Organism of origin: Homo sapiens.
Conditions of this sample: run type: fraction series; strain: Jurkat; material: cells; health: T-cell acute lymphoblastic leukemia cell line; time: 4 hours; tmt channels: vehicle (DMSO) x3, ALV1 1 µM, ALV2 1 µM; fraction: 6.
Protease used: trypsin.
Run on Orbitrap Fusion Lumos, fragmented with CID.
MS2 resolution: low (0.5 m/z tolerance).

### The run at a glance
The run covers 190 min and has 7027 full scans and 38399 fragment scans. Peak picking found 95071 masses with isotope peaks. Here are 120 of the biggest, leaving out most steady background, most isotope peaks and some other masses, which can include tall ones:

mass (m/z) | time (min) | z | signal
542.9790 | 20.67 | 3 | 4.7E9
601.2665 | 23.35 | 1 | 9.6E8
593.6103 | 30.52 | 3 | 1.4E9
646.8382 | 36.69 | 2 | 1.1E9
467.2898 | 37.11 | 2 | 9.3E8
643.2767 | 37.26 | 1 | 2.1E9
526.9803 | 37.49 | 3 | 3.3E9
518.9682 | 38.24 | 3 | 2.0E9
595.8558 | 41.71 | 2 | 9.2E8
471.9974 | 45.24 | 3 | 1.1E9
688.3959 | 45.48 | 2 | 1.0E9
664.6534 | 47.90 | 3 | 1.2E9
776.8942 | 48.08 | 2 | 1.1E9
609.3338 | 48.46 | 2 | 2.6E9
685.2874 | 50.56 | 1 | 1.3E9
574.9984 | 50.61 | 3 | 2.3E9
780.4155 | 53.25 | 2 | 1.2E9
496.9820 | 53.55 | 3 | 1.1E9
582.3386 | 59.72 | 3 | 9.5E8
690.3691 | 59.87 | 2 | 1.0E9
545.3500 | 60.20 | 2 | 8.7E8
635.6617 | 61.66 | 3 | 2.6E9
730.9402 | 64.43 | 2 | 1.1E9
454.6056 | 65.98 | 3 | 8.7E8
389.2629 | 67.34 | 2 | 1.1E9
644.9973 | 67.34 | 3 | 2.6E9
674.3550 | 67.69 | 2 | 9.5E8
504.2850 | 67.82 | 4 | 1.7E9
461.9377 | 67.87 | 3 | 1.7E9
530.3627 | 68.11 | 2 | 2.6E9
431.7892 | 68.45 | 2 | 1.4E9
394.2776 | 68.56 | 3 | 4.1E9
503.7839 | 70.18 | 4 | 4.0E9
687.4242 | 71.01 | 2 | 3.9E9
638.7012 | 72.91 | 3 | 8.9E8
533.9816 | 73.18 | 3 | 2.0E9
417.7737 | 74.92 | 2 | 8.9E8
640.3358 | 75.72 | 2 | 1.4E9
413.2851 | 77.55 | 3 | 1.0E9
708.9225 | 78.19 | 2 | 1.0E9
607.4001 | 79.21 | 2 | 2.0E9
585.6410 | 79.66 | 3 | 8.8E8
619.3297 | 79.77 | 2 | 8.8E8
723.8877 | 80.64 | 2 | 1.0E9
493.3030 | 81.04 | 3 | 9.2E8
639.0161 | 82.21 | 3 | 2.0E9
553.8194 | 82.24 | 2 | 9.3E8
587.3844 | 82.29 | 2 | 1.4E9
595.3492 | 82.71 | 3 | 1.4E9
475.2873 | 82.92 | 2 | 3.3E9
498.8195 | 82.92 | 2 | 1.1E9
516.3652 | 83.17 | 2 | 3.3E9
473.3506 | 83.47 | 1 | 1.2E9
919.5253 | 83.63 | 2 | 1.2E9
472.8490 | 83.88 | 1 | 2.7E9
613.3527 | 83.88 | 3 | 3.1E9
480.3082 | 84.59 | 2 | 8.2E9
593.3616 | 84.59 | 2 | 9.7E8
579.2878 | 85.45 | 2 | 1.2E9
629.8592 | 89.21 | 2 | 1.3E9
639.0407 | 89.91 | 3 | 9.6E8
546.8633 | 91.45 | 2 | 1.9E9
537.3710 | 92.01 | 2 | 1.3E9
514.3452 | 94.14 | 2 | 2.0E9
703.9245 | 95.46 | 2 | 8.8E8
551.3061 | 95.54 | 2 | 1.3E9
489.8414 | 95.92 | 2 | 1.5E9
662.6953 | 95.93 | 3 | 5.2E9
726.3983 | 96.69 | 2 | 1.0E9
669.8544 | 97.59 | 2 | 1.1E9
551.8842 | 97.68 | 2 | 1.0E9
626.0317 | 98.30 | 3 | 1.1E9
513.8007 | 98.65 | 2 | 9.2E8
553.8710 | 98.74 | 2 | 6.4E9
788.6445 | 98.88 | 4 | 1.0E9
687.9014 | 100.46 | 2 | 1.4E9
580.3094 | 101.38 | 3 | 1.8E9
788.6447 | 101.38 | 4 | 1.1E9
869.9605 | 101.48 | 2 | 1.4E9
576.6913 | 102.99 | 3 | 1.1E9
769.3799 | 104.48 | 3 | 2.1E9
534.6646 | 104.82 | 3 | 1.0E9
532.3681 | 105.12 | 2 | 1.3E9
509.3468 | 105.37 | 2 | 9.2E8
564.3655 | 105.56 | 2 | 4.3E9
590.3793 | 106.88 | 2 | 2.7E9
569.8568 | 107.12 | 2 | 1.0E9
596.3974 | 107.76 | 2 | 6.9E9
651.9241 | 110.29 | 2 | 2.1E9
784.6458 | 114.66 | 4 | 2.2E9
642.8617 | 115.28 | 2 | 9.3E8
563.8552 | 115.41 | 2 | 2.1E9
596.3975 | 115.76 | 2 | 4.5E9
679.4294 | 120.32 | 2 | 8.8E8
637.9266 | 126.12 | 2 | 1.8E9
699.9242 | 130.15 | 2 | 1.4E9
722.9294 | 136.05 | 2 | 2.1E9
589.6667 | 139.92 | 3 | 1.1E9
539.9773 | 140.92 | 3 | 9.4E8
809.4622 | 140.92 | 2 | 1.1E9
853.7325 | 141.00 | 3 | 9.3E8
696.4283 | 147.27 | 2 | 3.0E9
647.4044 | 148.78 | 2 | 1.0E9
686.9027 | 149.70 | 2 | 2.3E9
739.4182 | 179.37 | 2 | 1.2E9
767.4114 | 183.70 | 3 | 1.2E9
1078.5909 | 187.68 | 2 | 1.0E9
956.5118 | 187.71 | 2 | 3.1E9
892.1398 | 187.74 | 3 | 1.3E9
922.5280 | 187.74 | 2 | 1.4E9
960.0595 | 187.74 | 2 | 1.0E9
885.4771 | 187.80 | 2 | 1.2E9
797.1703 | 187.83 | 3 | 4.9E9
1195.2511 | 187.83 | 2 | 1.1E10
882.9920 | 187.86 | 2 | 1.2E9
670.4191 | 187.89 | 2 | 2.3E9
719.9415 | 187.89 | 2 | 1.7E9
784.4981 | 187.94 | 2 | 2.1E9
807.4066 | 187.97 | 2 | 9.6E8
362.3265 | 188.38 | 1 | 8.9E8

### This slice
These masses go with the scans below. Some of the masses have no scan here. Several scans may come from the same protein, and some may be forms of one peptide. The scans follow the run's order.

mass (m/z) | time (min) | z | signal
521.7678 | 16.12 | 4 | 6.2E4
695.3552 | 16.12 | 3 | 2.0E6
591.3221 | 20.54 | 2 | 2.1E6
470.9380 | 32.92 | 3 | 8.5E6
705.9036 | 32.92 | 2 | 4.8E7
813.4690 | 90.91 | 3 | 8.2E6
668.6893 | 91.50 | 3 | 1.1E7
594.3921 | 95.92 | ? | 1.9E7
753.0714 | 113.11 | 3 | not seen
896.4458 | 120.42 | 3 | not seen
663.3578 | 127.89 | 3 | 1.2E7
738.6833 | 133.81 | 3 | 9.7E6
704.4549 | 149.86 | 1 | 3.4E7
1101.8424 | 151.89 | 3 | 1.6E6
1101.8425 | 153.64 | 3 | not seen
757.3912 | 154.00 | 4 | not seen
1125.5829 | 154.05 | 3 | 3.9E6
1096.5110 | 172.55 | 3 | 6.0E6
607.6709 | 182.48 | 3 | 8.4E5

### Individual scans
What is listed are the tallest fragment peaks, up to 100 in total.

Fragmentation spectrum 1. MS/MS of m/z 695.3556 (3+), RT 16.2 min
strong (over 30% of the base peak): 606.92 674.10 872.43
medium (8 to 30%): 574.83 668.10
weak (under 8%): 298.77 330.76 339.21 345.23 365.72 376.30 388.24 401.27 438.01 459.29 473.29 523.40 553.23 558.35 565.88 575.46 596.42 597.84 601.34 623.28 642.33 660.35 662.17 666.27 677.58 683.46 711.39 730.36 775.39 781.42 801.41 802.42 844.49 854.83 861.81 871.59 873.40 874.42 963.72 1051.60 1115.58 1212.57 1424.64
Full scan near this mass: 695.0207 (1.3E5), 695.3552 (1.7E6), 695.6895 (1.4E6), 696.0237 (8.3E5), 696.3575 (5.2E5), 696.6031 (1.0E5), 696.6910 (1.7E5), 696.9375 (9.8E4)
Assignment: (tmt)-DQQEAAPPGSVDHM(ox)K(tmt)
Confidence in the match: secure
Labelled peaks: y9^2+ (606.92), b6 (872.43), y14-H2O^3+ (574.83), b5 (801.41), y9-H2O^2+ (597.84), b6 isotope (873.40), y8 (1115.58), b4 (730.36), b13^2+ (781.42), b12 (1424.64), y3^2+ (330.76), y3 (660.35), b9-H2O^2+ (553.23), y4 (775.39), b4^2+ (365.72), b14^2+ (854.83), b5^2+ (401.27), y9 (1212.57), y2 (523.40), y1 (376.30), b3 (601.34), b2 (473.29), b1 (345.23), b5 isotope (802.42)

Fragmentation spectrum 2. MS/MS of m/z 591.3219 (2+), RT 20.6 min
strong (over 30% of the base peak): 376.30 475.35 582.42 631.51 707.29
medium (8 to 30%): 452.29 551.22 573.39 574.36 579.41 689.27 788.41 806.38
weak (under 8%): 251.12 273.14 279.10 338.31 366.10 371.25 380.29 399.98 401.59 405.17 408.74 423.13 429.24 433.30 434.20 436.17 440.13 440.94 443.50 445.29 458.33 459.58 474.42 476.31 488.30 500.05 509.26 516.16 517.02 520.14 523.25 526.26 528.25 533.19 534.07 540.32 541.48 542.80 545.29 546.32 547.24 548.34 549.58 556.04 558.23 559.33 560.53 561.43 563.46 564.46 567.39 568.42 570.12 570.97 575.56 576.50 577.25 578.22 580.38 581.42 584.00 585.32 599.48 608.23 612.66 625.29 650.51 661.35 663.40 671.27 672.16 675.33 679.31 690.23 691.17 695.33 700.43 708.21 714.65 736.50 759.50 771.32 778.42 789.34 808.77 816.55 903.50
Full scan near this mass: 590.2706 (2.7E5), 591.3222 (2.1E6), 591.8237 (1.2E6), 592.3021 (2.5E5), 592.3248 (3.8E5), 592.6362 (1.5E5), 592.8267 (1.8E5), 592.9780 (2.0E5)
Assignment: DYSGQGVVK(tmt)
Confidence in the match: secure
Labelled peaks: y2 (475.35), y1 (376.30), y4 (631.51), b7 (707.29), prec-H2O^2+ (582.42), b8 (806.38), b7-H2O (689.27), y7^2+ (452.29), b5 (551.22), b8-H2O (788.41), y6 (816.55), b6 (608.23), y5 (759.50), b3 (366.10), b5-H2O (533.19), a2 (251.12), a7 (679.31), y7 (903.50), y6^2+ (408.74), y2 isotope (476.31), b2 (279.10), y5^2+ (380.29), y2-NH3 (458.33), b7 isotope (708.21)

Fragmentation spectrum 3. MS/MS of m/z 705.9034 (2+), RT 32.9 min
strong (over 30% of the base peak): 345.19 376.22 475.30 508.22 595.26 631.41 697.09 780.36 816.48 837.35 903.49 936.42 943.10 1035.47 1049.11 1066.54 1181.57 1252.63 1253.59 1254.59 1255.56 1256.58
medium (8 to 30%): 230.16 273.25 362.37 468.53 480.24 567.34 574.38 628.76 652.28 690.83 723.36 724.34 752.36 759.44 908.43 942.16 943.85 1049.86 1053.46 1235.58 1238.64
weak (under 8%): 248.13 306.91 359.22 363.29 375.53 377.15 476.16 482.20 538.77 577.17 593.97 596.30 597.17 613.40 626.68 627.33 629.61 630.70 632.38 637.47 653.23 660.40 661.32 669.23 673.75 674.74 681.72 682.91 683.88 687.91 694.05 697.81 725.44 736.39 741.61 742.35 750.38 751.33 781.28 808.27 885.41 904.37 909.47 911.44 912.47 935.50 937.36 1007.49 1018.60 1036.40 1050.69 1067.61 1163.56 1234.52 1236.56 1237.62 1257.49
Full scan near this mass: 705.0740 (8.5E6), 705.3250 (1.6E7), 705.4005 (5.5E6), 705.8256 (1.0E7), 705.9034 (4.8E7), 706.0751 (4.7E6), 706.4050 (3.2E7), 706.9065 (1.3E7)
Compared with scan 2, this peptide measures about 229.16 Da heavier. The peaks in common include that scan's y1, y2, y4, y5, y6 and y7. Shifted by that mass: scan 2's b2 to 508.22, b3 to 595.26, b5 to 780.36, b6 to 837.35, b7 to 936.42.
Assignment: (tmt)-DYSGQGVVK(tmt)
Confidence in the match: secure
Labelled peaks: prec-H2O^2+ (697.09), y1 (376.22), b8 (1035.47), b7 (936.42), y8 (1066.54), y2 (475.30), y4 (631.41), y7 (903.49), b5 (780.36), b1 (345.19), b3 (595.26), b6 (837.35), y6 (816.48), b2 (508.22), a7 (908.43), a2 (480.24), y3 (574.38), b4 (652.28), a5 (752.36), a3 (567.34), y5 (759.44), b8 isotope (1036.40), b3 isotope (596.30), b7 isotope (937.36), a8 (1007.49), y7 isotope (904.37), b5 isotope (781.28), y8 isotope (1067.61), y1 isotope (377.15), b3-H2O (577.17), y1-NH3 (359.22), y2 isotope (476.16), y4-H2O (613.40), b4 isotope (653.23), y7-H2O (885.41), y4 isotope (632.38)

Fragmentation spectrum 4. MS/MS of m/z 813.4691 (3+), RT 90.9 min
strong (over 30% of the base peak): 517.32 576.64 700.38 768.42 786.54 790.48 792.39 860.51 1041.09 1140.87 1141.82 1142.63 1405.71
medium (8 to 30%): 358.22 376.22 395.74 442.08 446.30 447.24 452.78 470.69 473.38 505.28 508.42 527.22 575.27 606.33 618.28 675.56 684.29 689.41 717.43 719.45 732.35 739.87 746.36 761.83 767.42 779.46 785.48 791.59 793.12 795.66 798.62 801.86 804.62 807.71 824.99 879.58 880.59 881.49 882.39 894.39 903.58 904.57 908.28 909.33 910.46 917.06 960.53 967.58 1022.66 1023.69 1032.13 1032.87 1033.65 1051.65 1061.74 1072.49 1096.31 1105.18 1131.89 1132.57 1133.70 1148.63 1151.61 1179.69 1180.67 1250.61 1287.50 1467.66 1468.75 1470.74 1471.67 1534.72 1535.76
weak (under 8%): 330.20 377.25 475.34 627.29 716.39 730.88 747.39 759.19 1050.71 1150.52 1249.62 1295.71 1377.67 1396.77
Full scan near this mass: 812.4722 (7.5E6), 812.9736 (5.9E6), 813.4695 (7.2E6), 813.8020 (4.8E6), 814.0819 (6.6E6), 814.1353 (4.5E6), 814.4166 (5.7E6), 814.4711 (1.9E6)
Assignment: (tmt)-QFTLALGTTQDENGK(tmt)K(tmt)
Confidence in the match: secure
Labelled peaks: y5^2+ (517.32), y15^2+ (1041.09), b5 or y3 (790.48), b11 (1405.71), y12^2+ (860.51), y1 (376.22), b6 (903.58), b4 (719.45), y14^2+ (967.58), b15^2+ or y15-H2O^2+ (1032.13), y13^2+ (917.06), b3 (606.33), b1 (358.22), y11^2+ or b13^2+ (824.99), y4^2+ or b6^2+ (452.78), y6 (1148.63), prec-H2O^3+ (807.71), y4 (904.57), b2 (505.28), y5 (1033.65), y10 (1535.76), b7 (960.53), y3^2+ or b5^2+ (395.74), b12 (1534.72), y9^2+ (739.87), b8 (1061.74), y8^2+ (689.41), y1 isotope (377.25), y9-H2O^2+ (730.88), y8 (1377.67), a1 (330.20)

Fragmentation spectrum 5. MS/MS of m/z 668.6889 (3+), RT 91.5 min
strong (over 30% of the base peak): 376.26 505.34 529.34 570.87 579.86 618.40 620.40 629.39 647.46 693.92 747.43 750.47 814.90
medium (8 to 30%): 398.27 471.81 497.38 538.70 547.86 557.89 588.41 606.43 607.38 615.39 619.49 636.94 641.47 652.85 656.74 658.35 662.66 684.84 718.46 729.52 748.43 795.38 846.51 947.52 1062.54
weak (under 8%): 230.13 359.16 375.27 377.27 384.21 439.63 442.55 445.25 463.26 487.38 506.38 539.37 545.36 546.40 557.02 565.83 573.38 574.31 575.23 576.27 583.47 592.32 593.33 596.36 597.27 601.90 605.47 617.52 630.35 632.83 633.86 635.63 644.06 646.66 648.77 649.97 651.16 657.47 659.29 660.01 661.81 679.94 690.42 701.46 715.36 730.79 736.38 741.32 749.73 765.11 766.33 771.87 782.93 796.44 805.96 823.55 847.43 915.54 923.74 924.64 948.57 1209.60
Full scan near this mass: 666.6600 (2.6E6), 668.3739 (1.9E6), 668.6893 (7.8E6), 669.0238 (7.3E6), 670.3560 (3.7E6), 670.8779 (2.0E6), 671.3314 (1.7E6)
Assignment: (tmt)-EWLHM(ox)DTVELEK(tmt)
Confidence in the match: secure
Labelled peaks: b9^2+ (693.92), y4 (747.43), y2 (505.34), b8-H2O^2+ (620.40), y3 (618.40), b10^2+ (750.47), b7^2+ (579.86), b7-H2O^2+ (570.87), b8^2+ (629.39), b6^2+ (529.34), y1 (376.26), b11^2+ (814.90), y5 (846.51), b5^2+ (471.81), b4 (795.38), b3 (658.35), b4^2+ (398.27), y6 (947.52), y3 isotope (619.49), y4 isotope (748.43), y7 (1062.54), b9-H2O^2+ (684.84), prec-H2O^3+ (662.66), y5 isotope (847.43), y2 isotope (506.38), b4 isotope (796.44), y8^2+ (605.47), b3 isotope (659.29), y8 (1209.60), b2 (545.36), y6 isotope (948.57), y1 isotope (377.27), y11^2+ (823.55), b1 (359.16)

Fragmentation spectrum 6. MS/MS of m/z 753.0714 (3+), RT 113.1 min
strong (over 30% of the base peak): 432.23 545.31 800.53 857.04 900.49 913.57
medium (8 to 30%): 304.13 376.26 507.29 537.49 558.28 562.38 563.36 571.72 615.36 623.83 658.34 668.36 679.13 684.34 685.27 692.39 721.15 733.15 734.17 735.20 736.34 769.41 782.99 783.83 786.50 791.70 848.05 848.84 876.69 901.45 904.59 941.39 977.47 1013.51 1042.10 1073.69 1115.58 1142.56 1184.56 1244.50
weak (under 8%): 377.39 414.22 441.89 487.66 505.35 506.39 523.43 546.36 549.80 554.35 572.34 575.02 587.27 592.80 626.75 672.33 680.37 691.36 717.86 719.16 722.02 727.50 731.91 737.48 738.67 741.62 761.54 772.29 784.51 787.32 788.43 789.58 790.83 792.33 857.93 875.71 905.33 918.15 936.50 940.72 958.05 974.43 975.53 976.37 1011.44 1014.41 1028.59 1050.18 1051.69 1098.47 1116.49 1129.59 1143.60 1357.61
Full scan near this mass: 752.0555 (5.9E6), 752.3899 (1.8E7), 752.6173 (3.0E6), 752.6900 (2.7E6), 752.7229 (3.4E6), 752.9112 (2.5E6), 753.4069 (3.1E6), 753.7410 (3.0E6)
Assignment: (tmt)-PSASLSQLESQNQLLQER
Confidence in the match: secure
Labelled peaks: b14^2+ (857.04), b15^2+ (913.57), y3 (432.23), y7 or b7 (900.49), y4 (545.31), b13^2+ (800.53), b14-H2O^2+ (848.05), b9 (1142.56), b12^2+ (736.34), y5 (658.34), b17^2+ (1042.10), y6 (786.50), b9^2+ (571.72), b5 (685.27), y9^2+ (558.28), y2 (304.13), b16^2+ (977.47), b8 (1013.51), b15-H2O^2+ (904.59), b10^2+ (615.36), y6-NH3 (769.41), y9 (1115.58), y10 (1244.50), y8 (1028.59), b4 (572.34), b4-H2O (554.35), y6 isotope (787.32), y9 isotope (1116.49), b9 isotope (1143.60), y4 isotope (546.36), b8 isotope (1014.41)

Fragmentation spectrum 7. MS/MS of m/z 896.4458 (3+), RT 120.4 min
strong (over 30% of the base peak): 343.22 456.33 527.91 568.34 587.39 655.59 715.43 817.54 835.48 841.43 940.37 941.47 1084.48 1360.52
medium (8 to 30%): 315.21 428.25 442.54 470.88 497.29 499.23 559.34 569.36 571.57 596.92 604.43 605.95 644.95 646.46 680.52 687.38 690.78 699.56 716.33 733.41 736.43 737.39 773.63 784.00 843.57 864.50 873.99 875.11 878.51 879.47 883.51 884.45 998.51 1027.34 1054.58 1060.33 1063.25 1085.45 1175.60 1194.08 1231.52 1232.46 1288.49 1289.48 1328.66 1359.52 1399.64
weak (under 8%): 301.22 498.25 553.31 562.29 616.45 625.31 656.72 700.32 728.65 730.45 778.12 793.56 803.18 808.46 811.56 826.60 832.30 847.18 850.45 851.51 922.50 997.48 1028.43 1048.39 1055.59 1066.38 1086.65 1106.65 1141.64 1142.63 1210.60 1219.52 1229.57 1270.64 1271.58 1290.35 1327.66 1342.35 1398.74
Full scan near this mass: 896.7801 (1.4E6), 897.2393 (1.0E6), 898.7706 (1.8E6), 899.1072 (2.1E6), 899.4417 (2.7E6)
Assignment: unknown

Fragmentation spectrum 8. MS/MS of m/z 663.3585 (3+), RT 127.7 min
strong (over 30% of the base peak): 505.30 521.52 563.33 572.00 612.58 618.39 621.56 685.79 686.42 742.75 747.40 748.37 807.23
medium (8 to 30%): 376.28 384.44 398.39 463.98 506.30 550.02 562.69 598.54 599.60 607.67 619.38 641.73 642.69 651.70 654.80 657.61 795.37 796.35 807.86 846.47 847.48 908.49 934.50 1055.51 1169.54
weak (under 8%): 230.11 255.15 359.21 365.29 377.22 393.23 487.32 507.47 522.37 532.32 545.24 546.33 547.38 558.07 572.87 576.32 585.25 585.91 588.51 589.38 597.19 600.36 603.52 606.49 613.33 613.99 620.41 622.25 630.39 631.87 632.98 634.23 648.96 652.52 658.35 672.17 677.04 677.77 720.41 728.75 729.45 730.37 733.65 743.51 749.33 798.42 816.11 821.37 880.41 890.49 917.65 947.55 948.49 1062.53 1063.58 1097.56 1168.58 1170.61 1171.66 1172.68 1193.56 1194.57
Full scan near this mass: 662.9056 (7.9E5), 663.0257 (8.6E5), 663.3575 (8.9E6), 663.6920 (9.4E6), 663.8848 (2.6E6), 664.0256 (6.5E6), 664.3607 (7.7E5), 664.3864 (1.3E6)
Compared with scan 5, the neutral mass is about 15.99 Da lighter. Shared peaks include scan 5's b4^2+, y1, y2, y3, y4, y5, y6 and y7. Moved by the same mass, divided by the ion's charge: that scan's b5^2+ to 463.98, b6^2+ to 521.52, b7^2+ to 572.00, b8^2+ to 621.56, b9^2+ to 685.79.
Assignment: (tmt)-EWLHMDTVELEK(tmt)
Confidence in the match: secure
Labelled peaks: b8-H2O^2+ (612.58), b10^2+ (742.75), y4 (747.40), y2 (505.30), b7^2+ (572.00), y3 (618.39), b6^2+ (521.52), b11^2+ (807.23), b9^2+ (685.79), b8^2+ (621.56), y1 (376.28), b7-H2O^2+ (562.69), y2 isotope (506.30), y3 isotope (619.38), b4^2+ (398.39), y5 (846.47), b4 (795.37), b5-H2O (908.49), b5^2+ (463.98), y5 isotope (847.48), y6 (947.55), y1 isotope (377.22), y4-H2O (729.45), b2 (545.24), y7 (1062.53), y6 isotope (948.49), y2-H2O (487.32), y8 (1193.56), a3 (630.39), b3 (658.35)

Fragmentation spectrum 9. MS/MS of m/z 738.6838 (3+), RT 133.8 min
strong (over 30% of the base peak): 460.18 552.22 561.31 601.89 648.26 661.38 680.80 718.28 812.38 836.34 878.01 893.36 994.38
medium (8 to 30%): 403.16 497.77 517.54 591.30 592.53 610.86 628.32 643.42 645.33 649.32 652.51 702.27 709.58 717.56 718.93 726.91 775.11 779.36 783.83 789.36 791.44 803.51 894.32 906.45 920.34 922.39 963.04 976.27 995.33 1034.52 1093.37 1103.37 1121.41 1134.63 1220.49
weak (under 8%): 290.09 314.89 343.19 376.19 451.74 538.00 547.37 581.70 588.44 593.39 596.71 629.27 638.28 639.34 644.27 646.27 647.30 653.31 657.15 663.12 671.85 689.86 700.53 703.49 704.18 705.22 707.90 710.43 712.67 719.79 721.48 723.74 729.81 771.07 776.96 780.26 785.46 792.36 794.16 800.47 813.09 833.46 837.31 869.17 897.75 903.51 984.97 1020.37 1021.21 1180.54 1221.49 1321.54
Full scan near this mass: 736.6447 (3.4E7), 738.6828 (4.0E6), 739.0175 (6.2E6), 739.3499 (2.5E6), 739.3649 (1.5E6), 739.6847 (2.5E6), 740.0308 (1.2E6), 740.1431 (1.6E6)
Assignment: (tmt)-LGGGMGSMNSVTGGMGMGLDR
Confidence in the match: secure
Labelled peaks: b11-H2O^2+ (601.89), b12^2+ (661.38), y10 (994.38), y6 (648.26), b14^2+ (718.28), b16^2+ (812.38), y9 (893.36), y4 (460.18), b10-H2O^2+ (552.22), b10^2+ (561.31), b17^2+ (878.01), b13-H2O^2+ (680.80), y8 (836.34), b18^2+ (906.45), b15^2+ (783.83), b19^2+ (963.04), b11^2+ (610.86), b11 (1220.49), y5 (591.30), b12-H2O^2+ (652.51), y7 (779.36), b8 (920.34), y10 isotope (995.33), y10^2+ (497.77), y9 isotope (894.32), b16-H2O^2+ (803.51), b5 (645.33), b7 (789.36), b9 (1034.52), y3 (403.16), y6 isotope (649.32), b6 (702.27), b10 (1121.41), y11 (1093.37), y2 (290.09), b1 (343.19), b11 isotope (1221.49), y8 isotope (837.31), b12 (1321.54), y11^2+ (547.37), b13^2+ (689.86), y7 isotope (780.26), y16^2+ (785.46), b5 isotope (646.27), y12 (1180.54)

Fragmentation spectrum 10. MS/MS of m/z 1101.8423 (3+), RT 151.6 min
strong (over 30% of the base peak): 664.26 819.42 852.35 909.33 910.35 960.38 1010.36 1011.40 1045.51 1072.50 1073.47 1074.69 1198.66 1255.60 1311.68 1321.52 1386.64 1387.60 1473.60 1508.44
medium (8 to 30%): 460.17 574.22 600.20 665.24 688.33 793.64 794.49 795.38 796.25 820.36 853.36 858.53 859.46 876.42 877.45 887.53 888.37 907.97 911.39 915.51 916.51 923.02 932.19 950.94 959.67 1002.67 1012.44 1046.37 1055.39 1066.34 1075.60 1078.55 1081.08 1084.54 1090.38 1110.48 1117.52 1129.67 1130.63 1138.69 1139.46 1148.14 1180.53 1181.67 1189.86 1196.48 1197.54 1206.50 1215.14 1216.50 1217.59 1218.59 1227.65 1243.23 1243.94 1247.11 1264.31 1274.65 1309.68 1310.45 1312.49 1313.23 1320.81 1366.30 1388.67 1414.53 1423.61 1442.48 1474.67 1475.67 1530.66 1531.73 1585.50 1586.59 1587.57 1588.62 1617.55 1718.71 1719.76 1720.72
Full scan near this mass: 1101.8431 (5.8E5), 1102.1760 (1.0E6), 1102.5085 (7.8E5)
Assignment: (tmt)-IGSSNMGPVGSGISGGMGSMNSVTGGMGM(ox)GLDR
Confidence in the match: probable
Other candidates: (tmt)-IGSSNMGPVGSGISGGMGSMNSVTGGM(ox)GMGLDR (outside chance)
Labelled peaks, assuming the first: b9 (1072.50), y10 (1010.36), y9 (909.33), y6 (664.26), y9 isotope (910.35), b13 isotope (1387.60), b13 (1386.64), b27-H2O^2+ (1311.68), b6 (819.42), b21-H2O^2+ (1045.51), b14 (1473.60), y8 (852.35), b7 (876.42), y20^2+ (959.67), b10 (1129.67), y6 isotope (665.24), y12 (1196.48), b14 isotope (1474.67), b15 (1530.66), b27^2+ (1320.81), b11 (1216.50), y13 (1310.45), y4 (460.17), b16^2+ (794.49), y8 isotope (853.36), b15 isotope (1531.73), y27^2+ (1243.23), b18^2+ (888.37), b17 (1718.71), b19-H2O^2+ (923.02), b19^2+ (932.19), y18^2+ (887.53), b5 (688.33), b4 (574.22)

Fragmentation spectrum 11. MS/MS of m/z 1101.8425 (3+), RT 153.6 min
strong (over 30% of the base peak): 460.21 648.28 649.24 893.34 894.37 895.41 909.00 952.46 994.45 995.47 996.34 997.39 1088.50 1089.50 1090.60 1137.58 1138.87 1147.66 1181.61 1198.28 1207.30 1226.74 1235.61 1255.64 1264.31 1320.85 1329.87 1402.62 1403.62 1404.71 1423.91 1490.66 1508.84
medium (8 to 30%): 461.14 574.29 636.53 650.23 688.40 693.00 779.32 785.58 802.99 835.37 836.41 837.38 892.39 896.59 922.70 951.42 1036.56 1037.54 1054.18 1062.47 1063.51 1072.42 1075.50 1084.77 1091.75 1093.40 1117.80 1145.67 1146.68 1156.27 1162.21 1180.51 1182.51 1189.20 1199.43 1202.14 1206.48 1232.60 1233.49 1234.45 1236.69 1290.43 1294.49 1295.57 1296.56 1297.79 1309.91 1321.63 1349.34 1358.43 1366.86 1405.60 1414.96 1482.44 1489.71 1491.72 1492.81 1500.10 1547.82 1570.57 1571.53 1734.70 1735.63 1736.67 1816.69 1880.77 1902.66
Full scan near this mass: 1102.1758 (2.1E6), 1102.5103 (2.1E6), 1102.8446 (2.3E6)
Same precursor as scan 10, but 2 min later. A modification may sit on another residue here, which would move the fragments between the two sites. The peaks in common include that scan's b4, b5 and y4.
Assignment: (tmt)-IGSSNM(ox)GPVGSGISGGMGSMNSVTGGMGMGLDR
Confidence in the match: secure
Labelled peaks: y6 (648.28), y9 (893.34), b9 (1088.50), y10 (994.45), b13 (1402.62), y9 isotope (894.37), y6 isotope (649.24), y4 (460.21), b6 (835.37), b23-H2O^2+ (1146.68), b11 (1232.60), y7 (779.32), b21^2+ (1062.47), y11-H2O (1075.50), b7 (892.39), b4 (574.29), y22^2+ (1036.56), y13 (1294.49), y12 (1180.51), b14 (1489.71), y16^2+ (785.58), b11 isotope (1233.49), y26^2+ or b24^2+ (1206.48), b5 (688.40), y11 (1093.40), y20^2+ (951.42), y4 isotope (461.14), b10 (1145.67), b17 (1734.70)

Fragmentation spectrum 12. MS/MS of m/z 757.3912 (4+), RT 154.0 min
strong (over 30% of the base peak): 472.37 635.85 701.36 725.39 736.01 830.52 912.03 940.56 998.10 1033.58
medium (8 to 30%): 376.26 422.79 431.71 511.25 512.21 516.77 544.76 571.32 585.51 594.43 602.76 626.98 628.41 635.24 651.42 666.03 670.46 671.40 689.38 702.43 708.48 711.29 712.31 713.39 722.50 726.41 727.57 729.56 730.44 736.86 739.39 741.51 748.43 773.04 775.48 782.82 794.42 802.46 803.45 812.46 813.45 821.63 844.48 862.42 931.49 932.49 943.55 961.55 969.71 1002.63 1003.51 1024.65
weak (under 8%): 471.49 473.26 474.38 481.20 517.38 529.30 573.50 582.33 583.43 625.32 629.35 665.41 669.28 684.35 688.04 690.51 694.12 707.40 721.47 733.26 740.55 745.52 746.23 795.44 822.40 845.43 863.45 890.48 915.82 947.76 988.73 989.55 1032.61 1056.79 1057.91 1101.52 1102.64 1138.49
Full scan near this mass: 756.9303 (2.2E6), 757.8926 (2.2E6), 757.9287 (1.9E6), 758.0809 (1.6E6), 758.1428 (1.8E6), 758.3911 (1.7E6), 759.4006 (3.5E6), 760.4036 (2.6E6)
Assignment: (tmt)-VVTVFSVADGYS(fo)ENNVFYGHHAK(tmt)
Confidence in the match: probable
Labelled peaks: y15^2+ (998.10), y12^2+ (830.52), y14^2+ (940.56), y16^2+ (1033.58), y13^2+ (912.03), b6-H2O (844.48), b4 (628.41), b6 (862.42), b5 (775.48), y10^2+ (708.48), y1 (376.26), y11^2+ (773.04), b7 (961.55), b3-H2O (511.25), b7-H2O (943.55), b8 (1032.61), b6-H2O isotope (845.43), b3 (529.30), b4 isotope (629.35), y4 (721.47)

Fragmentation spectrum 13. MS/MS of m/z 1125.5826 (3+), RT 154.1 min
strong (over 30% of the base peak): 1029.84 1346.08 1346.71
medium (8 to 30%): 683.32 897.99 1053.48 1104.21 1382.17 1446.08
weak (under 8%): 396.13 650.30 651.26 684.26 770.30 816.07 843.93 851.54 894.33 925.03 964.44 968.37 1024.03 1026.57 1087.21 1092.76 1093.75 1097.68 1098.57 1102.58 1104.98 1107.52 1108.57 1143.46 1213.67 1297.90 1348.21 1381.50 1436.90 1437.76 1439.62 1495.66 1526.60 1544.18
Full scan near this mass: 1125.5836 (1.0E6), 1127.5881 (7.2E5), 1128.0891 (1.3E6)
Assignment: (tmt)-K(tmt)QGQSGIISC(cam)IAFSPAQPLYAC(cam)GSYGR
Confidence in the match: probable
Labelled peaks: y19^2+ (1053.48), y13 (1439.62), b14^2+ (968.37), b12^2+ (851.54), b13^2+ (925.03), y10 (1143.46)

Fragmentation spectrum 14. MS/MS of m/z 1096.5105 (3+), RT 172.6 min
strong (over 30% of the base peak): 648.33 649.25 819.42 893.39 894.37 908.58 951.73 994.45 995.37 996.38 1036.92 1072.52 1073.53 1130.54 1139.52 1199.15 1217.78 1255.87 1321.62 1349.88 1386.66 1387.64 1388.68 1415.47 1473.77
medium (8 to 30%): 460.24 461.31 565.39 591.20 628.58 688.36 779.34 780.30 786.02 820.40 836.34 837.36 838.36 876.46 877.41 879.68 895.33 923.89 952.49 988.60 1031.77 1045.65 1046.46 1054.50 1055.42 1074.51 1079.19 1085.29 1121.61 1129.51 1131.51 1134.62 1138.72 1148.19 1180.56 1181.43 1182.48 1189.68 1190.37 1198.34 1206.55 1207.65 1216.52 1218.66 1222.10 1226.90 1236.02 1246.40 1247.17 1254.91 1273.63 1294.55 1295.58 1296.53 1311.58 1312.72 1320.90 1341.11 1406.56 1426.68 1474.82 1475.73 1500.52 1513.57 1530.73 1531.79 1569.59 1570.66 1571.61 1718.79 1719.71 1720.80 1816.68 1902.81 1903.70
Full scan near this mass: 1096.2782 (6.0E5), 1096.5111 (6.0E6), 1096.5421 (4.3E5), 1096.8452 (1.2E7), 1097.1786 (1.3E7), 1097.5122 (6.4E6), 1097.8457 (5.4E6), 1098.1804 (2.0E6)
Against scan 10, the neutral mass is about 16.00 Da lighter. Recurring here: scan 10's b10, b11, b13, b14, b15, b17, b27^2+ and y4. Shifted by that mass: that scan's y6 to 648.33, y8 to 836.34, y9 to 893.39, y10 to 994.45, y12 to 1180.56.
Assignment: (tmt)-IGSSNMGPVGSGISGGMGSMNSVTGGMGMGLDR
Confidence in the match: secure
Labelled peaks: y10 (994.45), b9 (1072.52), y6 (648.33), y10 isotope (995.37), y9 (893.39), b9 isotope (1073.53), b6 (819.42), b13 (1386.66), y6 isotope (649.25), y9 isotope (894.37), b25-H2O^2+ (1217.78), b14 (1473.77), y20^2+ (951.73), y22^2+ (1036.92), y13 (1294.55), b23-H2O^2+ (1138.72), y8 (836.34), y12 (1180.56), b11 (1216.52), y13 isotope (1295.58), b7 (876.46), b14 isotope (1474.82), y4 (460.24), y12 isotope (1181.43), b27^2+ (1320.90), b24^2+ (1198.34), b5 (688.36), b10 (1129.51), y16 (1569.59), y5 (591.20), b15 isotope (1531.79), b6 isotope (820.40), b17 (1718.79), b17 isotope (1719.71), y18^2+ or b18-H2O^2+ (879.68), b15 (1530.73), b21^2+ or b9-H2O (1054.50), b27-H2O^2+ (1311.58), y7 (779.34), b20-H2O^2+ (988.60), y26^2+ (1206.55), b21-H2O^2+ (1045.65), b12 (1273.63)

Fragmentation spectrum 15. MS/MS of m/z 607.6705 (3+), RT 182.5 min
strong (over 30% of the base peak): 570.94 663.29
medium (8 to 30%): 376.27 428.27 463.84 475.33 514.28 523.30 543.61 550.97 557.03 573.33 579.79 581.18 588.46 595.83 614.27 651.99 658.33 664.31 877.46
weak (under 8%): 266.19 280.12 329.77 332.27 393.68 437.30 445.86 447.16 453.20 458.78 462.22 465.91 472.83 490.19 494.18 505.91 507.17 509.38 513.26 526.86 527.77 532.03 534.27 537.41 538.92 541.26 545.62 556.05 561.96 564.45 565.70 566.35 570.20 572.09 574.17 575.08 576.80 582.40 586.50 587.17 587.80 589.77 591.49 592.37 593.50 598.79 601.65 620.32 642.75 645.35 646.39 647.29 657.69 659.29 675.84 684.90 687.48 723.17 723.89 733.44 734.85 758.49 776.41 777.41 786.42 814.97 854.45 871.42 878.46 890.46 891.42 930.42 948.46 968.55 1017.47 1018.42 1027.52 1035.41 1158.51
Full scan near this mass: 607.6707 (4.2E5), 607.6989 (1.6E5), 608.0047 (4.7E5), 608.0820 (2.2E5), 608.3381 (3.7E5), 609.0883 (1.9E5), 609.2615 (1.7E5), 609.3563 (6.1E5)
Assignment: (tmt)-MTPVQSATIPLFMR
Confidence in the match: secure
Labelled peaks: b9-H2O^2+ (570.94), y5 (663.29), b7-H2O^2+ (463.84), b8-H2O^2+ (514.28), y7 (877.46), b8^2+ (523.30), y5 isotope (664.31), b9^2+ (579.79), b4 (658.33), y10-H2O^2+ (573.33), y6 (776.41), b5 (786.42), y7 isotope (878.46), b2 (462.22), y4 (566.35), y5-H2O (645.35), b4 isotope (659.29), y6 isotope (777.41)

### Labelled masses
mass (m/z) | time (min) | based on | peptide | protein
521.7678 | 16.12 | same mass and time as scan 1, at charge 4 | (tmt)-DQQEAAPPGSVDHM(ox)K(tmt) | CGN
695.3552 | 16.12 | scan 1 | (tmt)-DQQEAAPPGSVDHM(ox)K(tmt) | CGN
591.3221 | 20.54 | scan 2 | DYSGQGVVK(tmt) | WDR1
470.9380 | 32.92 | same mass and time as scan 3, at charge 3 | (tmt)-DYSGQGVVK(tmt) | WDR1
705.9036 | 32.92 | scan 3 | (tmt)-DYSGQGVVK(tmt) | WDR1
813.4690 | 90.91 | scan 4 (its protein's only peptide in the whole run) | (tmt)-QFTLALGTTQDENGK(tmt)K(tmt) | SMPD4 (rests on one peptide)
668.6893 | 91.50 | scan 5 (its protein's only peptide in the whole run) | (tmt)-EWLHM(ox)DTVELEK(tmt) | RPAP1 (rests on one peptide)
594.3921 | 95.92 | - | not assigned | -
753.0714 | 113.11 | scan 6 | (tmt)-PSASLSQLESQNQLLQER | CGN
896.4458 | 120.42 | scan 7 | not assigned | -
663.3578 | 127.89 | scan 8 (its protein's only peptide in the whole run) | (tmt)-EWLHMDTVELEK(tmt) | RPAP1 (rests on one peptide)
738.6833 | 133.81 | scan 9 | (tmt)-LGGGMGSMNSVTGGMGMGLDR | a variant or close relative of MYEF2
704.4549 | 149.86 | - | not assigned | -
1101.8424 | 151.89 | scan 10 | (tmt)-IGSSNMGPVGSGISGGMGSMNSVTGGMGM(ox)GLDR (site uncertain) | MYEF2
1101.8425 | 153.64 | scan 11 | (tmt)-IGSSNM(ox)GPVGSGISGGMGSMNSVTGGMGMGLDR | MYEF2
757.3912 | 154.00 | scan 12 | (tmt)-VVTVFSVADGYS(fo)ENNVFYGHHAK(tmt) | WDR1
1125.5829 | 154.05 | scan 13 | (tmt)-K(tmt)QGQSGIISC(cam)IAFSPAQPLYAC(cam)GSYGR | WRAP53
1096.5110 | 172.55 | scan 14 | (tmt)-IGSSNMGPVGSGISGGMGSMNSVTGGMGMGLDR | MYEF2
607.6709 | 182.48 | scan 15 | (tmt)-MTPVQSATIPLFMR | DDX55

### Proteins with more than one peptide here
- Scans 1 and 6: 2 peptides of Cingulin (CGN, Q9P2M7). These scans cover residues 301-315 and 1043-1060 of its 1203 residues.
- Scans 2, 3 and 12: 2 peptides of WD repeat-containing protein 1 (WDR1, O75083). These scans cover residues 397-405 and 512-534 of its 606 residues.
- Scans 9, 10, 11 and 14: 2 peptides of Myelin expression factor 2 (MYEF2, Q9P2K5) or of its close relatives.